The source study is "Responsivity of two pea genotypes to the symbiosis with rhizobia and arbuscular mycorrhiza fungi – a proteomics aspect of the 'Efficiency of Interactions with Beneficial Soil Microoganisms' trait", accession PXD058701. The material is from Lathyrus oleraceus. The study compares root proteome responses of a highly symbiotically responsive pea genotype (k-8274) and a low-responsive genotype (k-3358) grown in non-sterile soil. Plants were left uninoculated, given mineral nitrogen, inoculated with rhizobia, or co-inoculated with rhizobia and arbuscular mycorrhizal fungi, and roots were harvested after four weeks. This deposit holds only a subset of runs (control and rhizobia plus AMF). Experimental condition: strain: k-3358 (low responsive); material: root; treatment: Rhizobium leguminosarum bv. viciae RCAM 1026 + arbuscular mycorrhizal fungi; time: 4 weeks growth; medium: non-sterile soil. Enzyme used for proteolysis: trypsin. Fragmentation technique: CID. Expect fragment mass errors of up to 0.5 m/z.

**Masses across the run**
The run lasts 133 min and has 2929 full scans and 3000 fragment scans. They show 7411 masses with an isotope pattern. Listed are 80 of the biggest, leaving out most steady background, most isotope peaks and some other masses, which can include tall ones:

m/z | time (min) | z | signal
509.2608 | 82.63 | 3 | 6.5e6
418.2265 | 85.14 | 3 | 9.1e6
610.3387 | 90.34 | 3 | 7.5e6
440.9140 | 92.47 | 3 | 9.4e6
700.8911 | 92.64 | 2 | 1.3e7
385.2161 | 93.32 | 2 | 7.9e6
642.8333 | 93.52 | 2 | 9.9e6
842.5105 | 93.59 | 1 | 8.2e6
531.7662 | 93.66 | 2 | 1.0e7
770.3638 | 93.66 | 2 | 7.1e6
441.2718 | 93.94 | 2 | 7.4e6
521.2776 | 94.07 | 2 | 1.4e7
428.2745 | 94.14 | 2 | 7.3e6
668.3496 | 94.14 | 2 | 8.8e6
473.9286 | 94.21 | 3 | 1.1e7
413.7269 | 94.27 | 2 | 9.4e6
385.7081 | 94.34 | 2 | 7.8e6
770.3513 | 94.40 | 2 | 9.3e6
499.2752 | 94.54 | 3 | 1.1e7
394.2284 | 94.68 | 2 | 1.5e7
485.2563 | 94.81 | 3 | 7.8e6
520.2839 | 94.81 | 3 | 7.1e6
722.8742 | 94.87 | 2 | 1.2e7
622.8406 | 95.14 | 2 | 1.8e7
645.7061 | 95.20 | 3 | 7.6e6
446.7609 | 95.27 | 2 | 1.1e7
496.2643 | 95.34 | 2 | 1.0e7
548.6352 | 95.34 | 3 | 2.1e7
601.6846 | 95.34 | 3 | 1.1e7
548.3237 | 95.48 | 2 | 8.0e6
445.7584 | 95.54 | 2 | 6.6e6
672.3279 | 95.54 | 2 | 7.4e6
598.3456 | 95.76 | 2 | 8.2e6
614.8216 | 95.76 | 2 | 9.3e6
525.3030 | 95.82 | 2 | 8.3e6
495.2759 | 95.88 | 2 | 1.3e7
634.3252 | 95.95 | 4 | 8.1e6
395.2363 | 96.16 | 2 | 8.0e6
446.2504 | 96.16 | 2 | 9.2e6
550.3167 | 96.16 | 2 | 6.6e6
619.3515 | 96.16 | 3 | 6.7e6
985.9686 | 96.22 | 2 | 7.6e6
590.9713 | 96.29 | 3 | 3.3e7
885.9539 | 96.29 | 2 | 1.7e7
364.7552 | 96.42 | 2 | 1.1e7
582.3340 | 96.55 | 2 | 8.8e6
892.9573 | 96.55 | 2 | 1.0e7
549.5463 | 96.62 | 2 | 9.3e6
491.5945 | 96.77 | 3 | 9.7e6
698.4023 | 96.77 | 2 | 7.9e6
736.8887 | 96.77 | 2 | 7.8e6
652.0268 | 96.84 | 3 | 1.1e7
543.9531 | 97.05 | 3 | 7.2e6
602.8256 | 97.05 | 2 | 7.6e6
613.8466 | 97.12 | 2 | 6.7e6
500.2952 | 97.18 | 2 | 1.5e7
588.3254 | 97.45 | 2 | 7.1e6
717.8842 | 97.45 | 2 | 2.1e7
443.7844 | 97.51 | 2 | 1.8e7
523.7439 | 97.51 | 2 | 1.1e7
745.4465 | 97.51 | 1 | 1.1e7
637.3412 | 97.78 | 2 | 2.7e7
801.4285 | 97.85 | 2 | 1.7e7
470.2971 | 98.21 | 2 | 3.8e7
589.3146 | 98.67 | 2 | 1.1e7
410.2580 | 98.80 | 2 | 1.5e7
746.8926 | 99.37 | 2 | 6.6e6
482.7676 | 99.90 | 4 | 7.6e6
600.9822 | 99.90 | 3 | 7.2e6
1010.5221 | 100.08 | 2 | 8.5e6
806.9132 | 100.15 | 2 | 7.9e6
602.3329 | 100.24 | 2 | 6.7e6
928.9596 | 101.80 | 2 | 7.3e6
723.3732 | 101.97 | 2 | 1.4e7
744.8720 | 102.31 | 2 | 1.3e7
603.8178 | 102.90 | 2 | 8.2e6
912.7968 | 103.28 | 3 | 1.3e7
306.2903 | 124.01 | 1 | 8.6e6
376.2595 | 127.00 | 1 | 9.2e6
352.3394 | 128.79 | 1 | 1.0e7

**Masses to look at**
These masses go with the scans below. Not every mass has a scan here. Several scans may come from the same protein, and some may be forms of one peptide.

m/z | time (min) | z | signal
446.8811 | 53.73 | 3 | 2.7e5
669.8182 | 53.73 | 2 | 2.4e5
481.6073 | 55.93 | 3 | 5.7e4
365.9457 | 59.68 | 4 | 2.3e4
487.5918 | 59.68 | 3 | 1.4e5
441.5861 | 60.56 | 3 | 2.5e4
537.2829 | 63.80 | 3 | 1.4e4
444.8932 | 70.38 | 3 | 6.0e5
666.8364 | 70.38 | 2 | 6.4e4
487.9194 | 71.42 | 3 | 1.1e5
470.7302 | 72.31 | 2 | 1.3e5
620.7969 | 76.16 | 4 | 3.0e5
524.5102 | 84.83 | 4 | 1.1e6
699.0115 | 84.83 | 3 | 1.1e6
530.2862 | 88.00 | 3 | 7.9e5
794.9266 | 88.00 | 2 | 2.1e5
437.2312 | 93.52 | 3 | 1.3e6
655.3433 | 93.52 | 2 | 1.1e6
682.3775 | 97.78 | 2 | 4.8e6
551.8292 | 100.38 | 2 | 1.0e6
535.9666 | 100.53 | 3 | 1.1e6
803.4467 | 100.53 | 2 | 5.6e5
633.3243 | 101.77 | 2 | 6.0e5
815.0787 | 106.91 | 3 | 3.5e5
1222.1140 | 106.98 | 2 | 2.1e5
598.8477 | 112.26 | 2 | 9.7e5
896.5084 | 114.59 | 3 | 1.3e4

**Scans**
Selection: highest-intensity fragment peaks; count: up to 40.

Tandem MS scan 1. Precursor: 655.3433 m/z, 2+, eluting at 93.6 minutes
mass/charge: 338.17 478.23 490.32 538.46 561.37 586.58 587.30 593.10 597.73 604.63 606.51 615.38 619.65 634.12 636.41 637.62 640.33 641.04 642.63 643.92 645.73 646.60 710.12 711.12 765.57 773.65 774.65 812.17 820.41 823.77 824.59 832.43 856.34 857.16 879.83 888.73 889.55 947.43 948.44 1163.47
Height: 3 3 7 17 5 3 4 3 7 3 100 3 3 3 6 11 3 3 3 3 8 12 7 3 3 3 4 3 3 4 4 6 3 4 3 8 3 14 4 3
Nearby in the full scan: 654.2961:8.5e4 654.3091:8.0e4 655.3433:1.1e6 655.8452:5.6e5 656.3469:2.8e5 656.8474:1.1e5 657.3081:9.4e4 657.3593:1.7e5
Proposed peptides: {"AYKDGDVAPFVK": "99%"}
Protein: Protein disulfide-isomerase (KIW84_052612, A0A9D4WP68)
Peak assignments: 478.23 b4+; 490.32 y4+; 538.46 y10++; 561.37 y5+; 646.60 precursor-H2O++; 820.41 b8+; 832.43 y8+; 947.43 y9+; 948.44 y9+ 13C; 1163.47 b11+

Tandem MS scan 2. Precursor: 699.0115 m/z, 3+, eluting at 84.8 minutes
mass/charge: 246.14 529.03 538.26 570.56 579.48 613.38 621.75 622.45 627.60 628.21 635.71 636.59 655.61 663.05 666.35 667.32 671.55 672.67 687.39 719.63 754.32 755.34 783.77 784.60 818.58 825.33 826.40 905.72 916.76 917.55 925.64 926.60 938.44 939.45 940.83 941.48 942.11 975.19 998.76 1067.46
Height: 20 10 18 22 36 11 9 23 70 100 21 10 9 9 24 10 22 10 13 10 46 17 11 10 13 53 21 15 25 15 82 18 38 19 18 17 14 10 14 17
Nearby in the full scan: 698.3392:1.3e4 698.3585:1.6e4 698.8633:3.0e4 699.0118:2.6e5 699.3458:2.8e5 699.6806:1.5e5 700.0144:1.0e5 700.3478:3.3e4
Proposed peptides: {"VDANEEKNKELASEYEVK": "99%"}
Protein: Protein disulfide-isomerase (KIW84_052612, A0A9D4WP68)
Peak assignments: 246.14 y2+; 538.26 y4+; 579.48 b10++; 627.60 y16+++; 635.71 b11++; 655.61 y11++; 667.32 y5+; 671.55 b12++; 719.63 y12++; 754.32 y6+; 755.34 y6+ 13C; 783.77 y13++; 825.33 y7+; 826.40 y7+ 13C; 905.72 y15++; 925.64 b16++; 938.44 y8+; 939.45 y8+ 13C; 940.83 y16++; 975.19 b17++; 998.76 y17++; 1067.46 y9+

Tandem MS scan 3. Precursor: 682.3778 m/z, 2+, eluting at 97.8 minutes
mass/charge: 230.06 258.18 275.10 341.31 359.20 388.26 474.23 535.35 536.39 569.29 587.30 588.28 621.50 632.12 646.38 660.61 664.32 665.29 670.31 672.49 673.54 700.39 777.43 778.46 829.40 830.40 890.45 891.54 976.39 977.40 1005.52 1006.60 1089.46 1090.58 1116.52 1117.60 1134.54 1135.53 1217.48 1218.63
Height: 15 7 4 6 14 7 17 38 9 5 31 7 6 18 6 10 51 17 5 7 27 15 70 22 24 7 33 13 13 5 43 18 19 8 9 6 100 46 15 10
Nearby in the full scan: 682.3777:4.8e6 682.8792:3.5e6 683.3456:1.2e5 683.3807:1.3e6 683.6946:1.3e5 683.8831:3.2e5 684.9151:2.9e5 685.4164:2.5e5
Proposed peptides: {"TKEDIIEFIQK": "99%"}
Protein: Protein disulfide-isomerase (KIW84_052612, A0A9D4WP68)
Peak assignments: 230.06 b2+; 258.18 y2-NH3+; 275.10 y2+; 341.31 b3-H2O+; 359.20 b3+; 388.26 y3+; 474.23 b4+; 535.35 y4+; 536.39 y4+ 13C; 569.29 b5-H2O+; 587.30 b5+; 588.28 b5+ 13C; 632.12 y10++; 646.38 y5-H2O+; 664.32 y5+; 665.29 y5+ 13C; 672.49 a6+; 673.54 precursor-H2O++; 700.39 b6+; 777.43 y6+; 778.46 y6+ 13C; 829.40 b7+; 830.40 b7+ 13C; 890.45 y7+; 891.54 y7+ 13C; 976.39 b8+; 977.40 b8+ 13C; 1005.52 y8+; 1006.60 y8+ 13C; 1089.46 b9+; 1090.58 b9+ 13C; 1116.52 y9-H2O+; 1134.54 y9+; 1135.53 y9+ 13C; 1217.48 b10+; 1218.63 b10+ 13C

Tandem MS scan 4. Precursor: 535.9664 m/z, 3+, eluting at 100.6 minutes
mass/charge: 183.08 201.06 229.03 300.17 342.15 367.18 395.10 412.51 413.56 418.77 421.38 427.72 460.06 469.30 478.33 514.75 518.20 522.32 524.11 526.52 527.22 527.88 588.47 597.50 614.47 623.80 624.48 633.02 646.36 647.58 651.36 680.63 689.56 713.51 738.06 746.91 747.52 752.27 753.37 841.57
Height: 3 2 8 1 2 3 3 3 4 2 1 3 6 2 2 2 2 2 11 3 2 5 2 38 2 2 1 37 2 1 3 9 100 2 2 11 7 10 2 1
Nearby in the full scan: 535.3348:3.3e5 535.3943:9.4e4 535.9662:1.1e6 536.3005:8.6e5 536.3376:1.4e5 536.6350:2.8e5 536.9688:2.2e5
Proposed peptides: {"LDLAGRDLTEYLVK": "99%"}
Protein: a variant or close relative of Actin-1 (P30164)
Peak assignments: 201.06 a2+; 229.03 b2+; 342.15 b3+; 395.10 b4-H2O+; 427.72 b8++; 478.33 b9++; 522.32 y4+; 588.47 y10-H2O++; 597.50 y10++; 633.02 y11++; 651.36 y5+; 680.63 y12-H2O++ or b12++; 689.56 y12++; 738.06 y13-H2O++; 746.91 y13++; 752.27 y6+; 753.37 y6+ 13C

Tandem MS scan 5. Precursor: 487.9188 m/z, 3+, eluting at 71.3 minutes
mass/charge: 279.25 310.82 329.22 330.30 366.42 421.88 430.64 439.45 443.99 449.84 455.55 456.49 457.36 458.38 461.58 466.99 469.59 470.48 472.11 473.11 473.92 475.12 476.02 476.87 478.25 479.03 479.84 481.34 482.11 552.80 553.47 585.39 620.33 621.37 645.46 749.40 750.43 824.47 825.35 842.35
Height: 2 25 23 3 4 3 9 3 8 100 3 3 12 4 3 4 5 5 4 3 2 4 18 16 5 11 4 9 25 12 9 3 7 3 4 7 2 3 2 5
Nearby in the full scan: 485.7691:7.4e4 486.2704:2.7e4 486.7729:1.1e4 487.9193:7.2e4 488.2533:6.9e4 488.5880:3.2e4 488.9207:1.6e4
Proposed peptides: {"N(+0.98)GGKNIQEYKGPR": "95%"}
Protein: Protein disulfide-isomerase (KIW84_052612, A0A9D4WP68)
Peak assignments: 310.82 y5++; 329.22 y3+; 421.88 b8++; 449.84 y12+++; 457.36 y4+; 458.38 y4+ 13C; 482.11 precursor-H2O+++; 552.80 y9++; 585.39 b6+; 620.33 y5+; 621.37 y5+ 13C; 645.46 y11++; 749.40 y6+; 750.43 y6+ 13C; 842.35 b8+

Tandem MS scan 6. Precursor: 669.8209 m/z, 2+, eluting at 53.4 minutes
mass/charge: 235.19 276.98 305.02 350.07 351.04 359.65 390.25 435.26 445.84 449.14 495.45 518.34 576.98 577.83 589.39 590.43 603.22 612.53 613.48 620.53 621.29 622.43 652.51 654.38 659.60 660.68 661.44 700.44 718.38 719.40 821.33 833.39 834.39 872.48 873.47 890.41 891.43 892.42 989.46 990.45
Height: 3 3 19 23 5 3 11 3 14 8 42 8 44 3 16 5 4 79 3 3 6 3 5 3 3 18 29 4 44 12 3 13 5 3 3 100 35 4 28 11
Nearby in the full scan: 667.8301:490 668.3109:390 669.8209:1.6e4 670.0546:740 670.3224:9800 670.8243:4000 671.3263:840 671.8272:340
Proposed peptides: {"DAYVGDEAQSKR": "99%"}
Protein: Actin-1 (P30164)
Peak assignments: 350.07 b3+; 351.04 b3+ 13C; 359.65 y6++; 390.25 y3+; 445.84 y8++; 449.14 b4+; 495.45 y9++; 518.34 y4+; 576.98 y10++; 589.39 y5+; 590.43 y5+ 13C; 603.22 b6-H2O+; 612.53 y11++; 621.29 b6+; 622.43 b6+ 13C; 660.68 precursor-H2O++; 700.44 y6-H2O+; 718.38 y6+; 719.40 y6+ 13C; 821.33 b8+; 833.39 y7+; 834.39 y7+ 13C; 872.48 y8-H2O+; 873.47 y8-NH3+; 890.41 y8+; 891.43 y8+ 13C; 989.46 y9+; 990.45 y9+ 13C

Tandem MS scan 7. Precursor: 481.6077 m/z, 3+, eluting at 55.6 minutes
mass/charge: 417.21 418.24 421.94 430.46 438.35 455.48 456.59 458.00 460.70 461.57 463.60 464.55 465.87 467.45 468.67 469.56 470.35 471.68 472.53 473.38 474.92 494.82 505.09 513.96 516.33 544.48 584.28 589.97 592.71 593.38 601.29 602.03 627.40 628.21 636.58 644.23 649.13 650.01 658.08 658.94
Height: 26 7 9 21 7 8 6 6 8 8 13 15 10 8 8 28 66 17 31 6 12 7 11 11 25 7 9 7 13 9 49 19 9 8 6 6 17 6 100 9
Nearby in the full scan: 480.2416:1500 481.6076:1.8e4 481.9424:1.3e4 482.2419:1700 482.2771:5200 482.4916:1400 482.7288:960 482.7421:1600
Proposed peptides: {"KLNVETNKVQNR": "99%"}
Protein: Clathrin light chain (KIW84_015471, A0A9D5H0Z2)
Peak assignments: 417.21 y3+; 418.24 y3+ 13C; 430.46 y7++; 464.55 b8++; 494.82 y8++; 513.96 b9++; 516.33 y4+; 544.48 y9++; 584.28 b5+; 601.29 y10++; 658.08 y11++

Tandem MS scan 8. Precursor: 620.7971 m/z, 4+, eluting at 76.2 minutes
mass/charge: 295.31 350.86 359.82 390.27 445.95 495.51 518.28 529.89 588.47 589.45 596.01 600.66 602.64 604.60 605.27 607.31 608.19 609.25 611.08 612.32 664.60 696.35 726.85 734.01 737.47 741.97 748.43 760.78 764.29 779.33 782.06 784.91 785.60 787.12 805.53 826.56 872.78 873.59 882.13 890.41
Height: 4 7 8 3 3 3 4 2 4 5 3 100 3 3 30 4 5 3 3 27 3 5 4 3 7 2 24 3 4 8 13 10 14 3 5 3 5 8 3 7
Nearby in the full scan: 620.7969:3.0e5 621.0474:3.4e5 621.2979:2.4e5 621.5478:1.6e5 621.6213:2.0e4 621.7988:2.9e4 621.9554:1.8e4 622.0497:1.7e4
Relative to scan 6, this peptide measures about 1141.53 Da heavier. Shared peaks include that scan's y3+, y4+, y5+, y6++, y8+ and y11++.
Proposed peptides: {"HTGVMVGM(+15.99)GQKDAYVGDEAQSKR": "70%", "HTGVM(+15.99)VGMGQKDAYVGDEAQSKR": "25%"}
Protein: Actin-1 (P30164)
Peak assignments for the leading candidate: 359.82 y6++; 390.27 y3+; 518.28 y4+; 589.45 y5+; 600.66 y16+++; 607.31 b6-H2O+; 612.32 y11++; 734.01 y13++; 748.43 y21+++; 782.06 y22+++; 826.56 y15++; 882.13 b17++; 890.41 y8+

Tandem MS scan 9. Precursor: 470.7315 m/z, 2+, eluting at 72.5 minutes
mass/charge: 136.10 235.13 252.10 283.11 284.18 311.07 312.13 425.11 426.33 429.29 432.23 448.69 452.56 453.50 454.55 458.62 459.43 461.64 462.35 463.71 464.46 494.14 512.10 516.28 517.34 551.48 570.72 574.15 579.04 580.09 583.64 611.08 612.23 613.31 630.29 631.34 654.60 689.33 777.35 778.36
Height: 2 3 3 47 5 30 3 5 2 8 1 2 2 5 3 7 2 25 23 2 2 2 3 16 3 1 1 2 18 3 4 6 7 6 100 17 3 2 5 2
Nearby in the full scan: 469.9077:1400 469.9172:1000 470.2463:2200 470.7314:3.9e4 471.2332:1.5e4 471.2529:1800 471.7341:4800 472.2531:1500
Proposed peptides: {"YFNSPNAK": "99%"}
Protein: Protein disulfide-isomerase (KIW84_052612, A0A9D4WP68)
Peak assignments: 283.11 a2+; 311.07 b2+; 425.11 b3+; 429.29 y4+; 461.64 precursor-H2O++; 494.14 b4-H2O+; 512.10 b4+; 516.28 y5+; 517.34 y5+ 13C; 612.23 y6-H2O+; 630.29 y6+; 631.34 y6+ 13C

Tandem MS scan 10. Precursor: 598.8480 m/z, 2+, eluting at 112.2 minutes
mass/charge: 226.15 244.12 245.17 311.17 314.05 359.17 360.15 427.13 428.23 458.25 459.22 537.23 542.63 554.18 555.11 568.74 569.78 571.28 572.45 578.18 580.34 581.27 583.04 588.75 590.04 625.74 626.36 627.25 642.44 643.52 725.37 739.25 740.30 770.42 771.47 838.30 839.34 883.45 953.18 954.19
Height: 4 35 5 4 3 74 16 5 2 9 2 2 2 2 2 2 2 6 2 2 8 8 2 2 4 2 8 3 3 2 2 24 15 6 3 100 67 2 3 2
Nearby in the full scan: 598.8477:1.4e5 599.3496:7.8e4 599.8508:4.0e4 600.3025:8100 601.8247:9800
Proposed peptides: {"(+42.01)-ASLLQAIVDPK": "99%"}
Protein: Cytochrome b-c1 complex subunit 7 (KIW84_060807, A0A9D4W0N2)
Peak assignments: 226.15 y2-H2O+; 244.12 y2+; 314.05 b3+; 359.17 y3+; 360.15 y3+ 13C; 427.13 b4+; 428.23 b4+ 13C; 458.25 y4+; 459.22 y4+ 13C; 537.23 b5-H2O+; 555.11 b5+; 571.28 y5+; 572.45 y5+ 13C; 626.36 b6+; 627.25 b6+ 13C; 642.44 y6+; 739.25 b7+; 740.30 b7+ 13C; 770.42 y7+; 771.47 y7+ 13C; 838.30 b8+; 839.34 b8+ 13C; 883.45 y8+

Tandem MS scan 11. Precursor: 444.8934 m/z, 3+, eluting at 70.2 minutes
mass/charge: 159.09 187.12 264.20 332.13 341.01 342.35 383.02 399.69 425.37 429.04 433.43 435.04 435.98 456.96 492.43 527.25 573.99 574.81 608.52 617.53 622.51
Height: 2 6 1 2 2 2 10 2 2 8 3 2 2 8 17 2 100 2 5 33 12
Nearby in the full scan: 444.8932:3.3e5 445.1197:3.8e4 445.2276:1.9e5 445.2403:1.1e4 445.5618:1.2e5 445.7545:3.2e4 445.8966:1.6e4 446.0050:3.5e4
Proposed peptides: {"VSYANDRPSAPR": "99%"}
Protein: Glycine-rich RNA-binding protein (KIW84_052975, P93486)
Peak assignments: 159.09 a2+; 187.12 b2+; 342.35 y6++; 383.02 y10+++; 456.96 y8++; 492.43 y9++; 573.99 y10++; 608.52 y11-H2O++; 617.53 y11++

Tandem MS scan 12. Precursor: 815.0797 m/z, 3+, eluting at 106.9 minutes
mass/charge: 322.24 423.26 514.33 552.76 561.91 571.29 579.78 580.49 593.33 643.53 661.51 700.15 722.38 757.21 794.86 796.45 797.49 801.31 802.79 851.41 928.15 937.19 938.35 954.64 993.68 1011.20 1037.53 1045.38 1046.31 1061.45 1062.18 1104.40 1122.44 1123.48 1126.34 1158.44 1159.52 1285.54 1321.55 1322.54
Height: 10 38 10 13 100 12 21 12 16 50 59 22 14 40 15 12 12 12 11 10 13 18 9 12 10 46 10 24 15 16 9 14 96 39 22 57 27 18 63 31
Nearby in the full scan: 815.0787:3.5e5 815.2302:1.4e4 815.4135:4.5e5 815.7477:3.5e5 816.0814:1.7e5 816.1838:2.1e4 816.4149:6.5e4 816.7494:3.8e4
Proposed peptides: {"VGPVSMPYTLLYPSSEEGLTFR": "99%"}
Protein: Lipoxygenase (KIW84_045830, A0A9D4XK01)
Peak assignments: 322.24 y2+; 423.26 y3+; 561.91 y10++; 571.29 b6+; 579.78 b11++; 593.33 y5+; 643.53 y11++; 661.51 b12++; 700.15 y12++; 722.38 y6+; 851.41 y7+; 937.19 y16++; 954.64 b18++; 1011.20 b19++; 1045.38 b10+; 1046.31 b10+ 13C; 1061.45 b20++; 1104.40 y10-H2O+; 1122.44 y10+; 1123.48 y10+ 13C; 1158.44 b11+; 1159.52 b11+ 13C; 1285.54 y11+; 1321.55 b12+; 1322.54 b12+ 13C

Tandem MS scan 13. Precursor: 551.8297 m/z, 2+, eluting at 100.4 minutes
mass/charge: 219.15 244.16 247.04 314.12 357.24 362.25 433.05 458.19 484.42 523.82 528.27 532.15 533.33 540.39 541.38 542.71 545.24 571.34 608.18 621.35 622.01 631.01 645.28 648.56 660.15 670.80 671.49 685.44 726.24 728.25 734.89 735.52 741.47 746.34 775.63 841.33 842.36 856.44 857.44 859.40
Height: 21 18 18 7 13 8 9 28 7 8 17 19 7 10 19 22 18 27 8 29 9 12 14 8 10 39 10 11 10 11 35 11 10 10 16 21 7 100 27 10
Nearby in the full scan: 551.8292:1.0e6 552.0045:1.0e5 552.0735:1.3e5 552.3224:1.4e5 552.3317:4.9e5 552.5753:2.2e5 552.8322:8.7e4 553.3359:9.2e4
Proposed peptides: {"FVDAVLTIPK": "99%"}
Protein: Probable UDP-arabinopyranose mutase 1 (UPTG, O04300)
Peak assignments: 219.15 a2+; 244.16 y2+; 247.04 b2+; 357.24 y3+; 433.05 b4+; 458.19 y4+; 532.15 b5+; 533.33 b5+ 13C; 542.71 precursor-H2O++; 571.34 y5+; 645.28 b6+; 728.25 b7-H2O+; 741.47 y7+; 746.34 b7+; 841.33 b8-H2O+; 842.36 b8-H2O+ 13C; 856.44 y8+; 857.44 y8+ 13C; 859.40 b8+

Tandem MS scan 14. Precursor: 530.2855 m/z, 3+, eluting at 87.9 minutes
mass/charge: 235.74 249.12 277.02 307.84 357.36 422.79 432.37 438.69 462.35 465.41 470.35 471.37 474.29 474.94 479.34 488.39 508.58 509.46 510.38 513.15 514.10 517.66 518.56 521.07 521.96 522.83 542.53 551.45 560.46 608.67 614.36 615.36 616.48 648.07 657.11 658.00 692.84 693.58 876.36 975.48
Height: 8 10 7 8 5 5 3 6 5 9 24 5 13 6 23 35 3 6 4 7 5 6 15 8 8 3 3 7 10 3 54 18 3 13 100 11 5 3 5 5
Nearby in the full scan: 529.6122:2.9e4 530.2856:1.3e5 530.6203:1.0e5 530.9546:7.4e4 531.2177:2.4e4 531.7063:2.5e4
Proposed peptides: {"YLPRGDSSVSGPVVR": "90%"}
Protein: Protein disulfide-isomerase (KIW84_052612, A0A9D4WP68)
Peak assignments: 235.74 y4++; 249.12 a2+; 277.02 b2+; 307.84 y6++; 357.36 y7++; 438.69 b8++; 470.35 y4+; 471.37 y4+ 13C; 479.34 b9-H2O++; 488.39 b9++; 560.46 b11++; 614.36 y6+; 615.36 y6+ 13C; 648.07 y13-H2O++; 657.11 y13++; 876.36 b8+; 975.48 b9+

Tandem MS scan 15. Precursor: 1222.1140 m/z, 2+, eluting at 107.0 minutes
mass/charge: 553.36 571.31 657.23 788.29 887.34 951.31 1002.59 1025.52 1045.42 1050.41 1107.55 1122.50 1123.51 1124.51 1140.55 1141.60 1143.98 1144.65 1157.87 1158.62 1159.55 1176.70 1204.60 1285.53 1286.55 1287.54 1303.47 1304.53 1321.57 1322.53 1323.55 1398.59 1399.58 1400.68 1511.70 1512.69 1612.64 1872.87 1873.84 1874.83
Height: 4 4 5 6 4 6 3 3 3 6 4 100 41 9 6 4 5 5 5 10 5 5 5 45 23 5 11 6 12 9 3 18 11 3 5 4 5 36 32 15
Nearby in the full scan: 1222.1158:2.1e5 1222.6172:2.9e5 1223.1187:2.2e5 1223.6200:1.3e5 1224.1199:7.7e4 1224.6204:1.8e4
The same neutral mass as scan 12, in a different charge state and at about the same time. Recurring here: that scan's b6+, b10+, b11+, b12+, y10+ and y11+.
Proposed peptides: {"VGPVSMPYTLLYPSSEEGLTFR": "90%"}
Protein: Lipoxygenase (KIW84_045830, A0A9D4XK01)
Peak assignments: 571.31 b6+; 1002.59 y17++; 1025.52 y9+; 1045.42 b10+; 1122.50 y10+; 1123.51 y10+ 13C; 1140.55 b11-H2O+; 1141.60 b11-H2O+ 13C; 1143.98 y20++; 1158.62 b11+; 1159.55 b11+ 13C; 1285.53 y11+; 1286.55 y11+ 13C; 1303.47 b12-H2O+; 1304.53 b12-H2O+ 13C; 1321.57 b12+; 1322.53 b12+ 13C; 1398.59 y12+; 1399.58 y12+ 13C; 1511.70 y13+; 1512.69 y13+ 13C; 1612.64 y14+; 1872.87 y16+; 1873.84 y16+ 13C

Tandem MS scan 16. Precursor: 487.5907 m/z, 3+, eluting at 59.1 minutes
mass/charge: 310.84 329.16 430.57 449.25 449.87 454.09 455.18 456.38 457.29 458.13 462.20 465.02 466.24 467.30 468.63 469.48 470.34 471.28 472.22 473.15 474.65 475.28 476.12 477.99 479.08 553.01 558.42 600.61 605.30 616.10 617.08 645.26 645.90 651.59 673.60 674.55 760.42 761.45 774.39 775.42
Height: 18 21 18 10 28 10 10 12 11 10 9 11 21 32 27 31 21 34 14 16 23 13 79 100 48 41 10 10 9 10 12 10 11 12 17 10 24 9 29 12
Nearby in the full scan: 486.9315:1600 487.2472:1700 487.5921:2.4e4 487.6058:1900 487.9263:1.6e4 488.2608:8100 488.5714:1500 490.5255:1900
Relative to scan 5, this peptide measures about 0.98 Da lighter. Shared peaks include scan 5's y3+, y9++ and y11++.
Proposed peptides: {"NGGKNIQEYKGPR": "99%"}
Protein: Protein disulfide-isomerase (KIW84_052612, A0A9D4WP68)
Peak assignments: 329.16 y3+; 471.28 b5+; 472.22 b5+ 13C; 553.01 y9++; 617.08 y10++; 645.26 y11++

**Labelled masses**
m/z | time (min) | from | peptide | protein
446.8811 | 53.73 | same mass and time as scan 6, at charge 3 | DAYVGDEAQSKR | Actin-1 (P30164)
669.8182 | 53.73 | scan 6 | DAYVGDEAQSKR | Actin-1 (P30164)
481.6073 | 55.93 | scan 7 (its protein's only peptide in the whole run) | KLNVETNKVQNR | Clathrin light chain (A0A9D5H0Z2) (rests on one peptide)
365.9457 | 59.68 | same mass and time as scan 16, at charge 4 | NGGKNIQEYKGPR | Protein disulfide-isomerase (A0A9D4WP68)
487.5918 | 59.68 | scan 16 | NGGKNIQEYKGPR | Protein disulfide-isomerase (A0A9D4WP68)
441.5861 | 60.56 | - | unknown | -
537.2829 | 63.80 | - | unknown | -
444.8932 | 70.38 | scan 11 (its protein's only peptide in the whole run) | VSYANDRPSAPR | Glycine-rich RNA-binding protein (P93486) (rests on one peptide)
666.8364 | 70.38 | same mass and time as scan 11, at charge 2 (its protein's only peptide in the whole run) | VSYANDRPSAPR | Glycine-rich RNA-binding protein (P93486) (rests on one peptide)
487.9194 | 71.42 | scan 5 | N(+0.98)GGKNIQEYKGPR | Protein disulfide-isomerase (A0A9D4WP68)
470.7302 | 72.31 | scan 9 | YFNSPNAK | Protein disulfide-isomerase (A0A9D4WP68)
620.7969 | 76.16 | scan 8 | HTGVMVGM(+15.99)GQKDAYVGDEAQSKR (site uncertain) | Actin-1 (P30164)
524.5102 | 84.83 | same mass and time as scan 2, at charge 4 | VDANEEKNKELASEYEVK | Protein disulfide-isomerase (A0A9D4WP68)
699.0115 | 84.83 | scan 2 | VDANEEKNKELASEYEVK | Protein disulfide-isomerase (A0A9D4WP68)
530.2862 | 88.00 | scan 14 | YLPRGDSSVSGPVVR | Protein disulfide-isomerase (A0A9D4WP68)
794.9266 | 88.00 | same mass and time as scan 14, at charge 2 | YLPRGDSSVSGPVVR | Protein disulfide-isomerase (A0A9D4WP68)
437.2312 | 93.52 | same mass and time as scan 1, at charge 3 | AYKDGDVAPFVK | Protein disulfide-isomerase (A0A9D4WP68)
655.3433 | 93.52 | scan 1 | AYKDGDVAPFVK | Protein disulfide-isomerase (A0A9D4WP68)
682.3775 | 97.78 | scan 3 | TKEDIIEFIQK | Protein disulfide-isomerase (A0A9D4WP68)
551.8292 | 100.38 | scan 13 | FVDAVLTIPK | UPTG
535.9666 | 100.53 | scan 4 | LDLAGRDLTEYLVK | a variant or close relative of Actin-1 (P30164)
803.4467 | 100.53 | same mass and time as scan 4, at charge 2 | LDLAGRDLTEYLVK | a variant or close relative of Actin-1 (P30164)
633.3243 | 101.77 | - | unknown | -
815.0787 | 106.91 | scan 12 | VGPVSMPYTLLYPSSEEGLTFR | Lipoxygenase (A0A9D4XK01)
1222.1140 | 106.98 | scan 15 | VGPVSMPYTLLYPSSEEGLTFR | Lipoxygenase (A0A9D4XK01)
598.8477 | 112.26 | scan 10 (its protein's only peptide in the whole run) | (+42.01)-ASLLQAIVDPK | Cytochrome b-c1 complex subunit 7 (A0A9D4W0N2) (rests on one peptide)
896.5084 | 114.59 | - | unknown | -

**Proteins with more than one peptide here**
- Scans 1, 2, 3, 5, 9, 14 and 16: 6 peptides of Protein disulfide-isomerase (KIW84_052612, A0A9D4WP68). These scans cover residues 89-106, 116-128, 201-215, 263-270, 354-365 and 470-480 of its 510 residues.
- Scans 4, 6 and 8: 3 peptides of Actin-1 (P30164) or of its close relatives.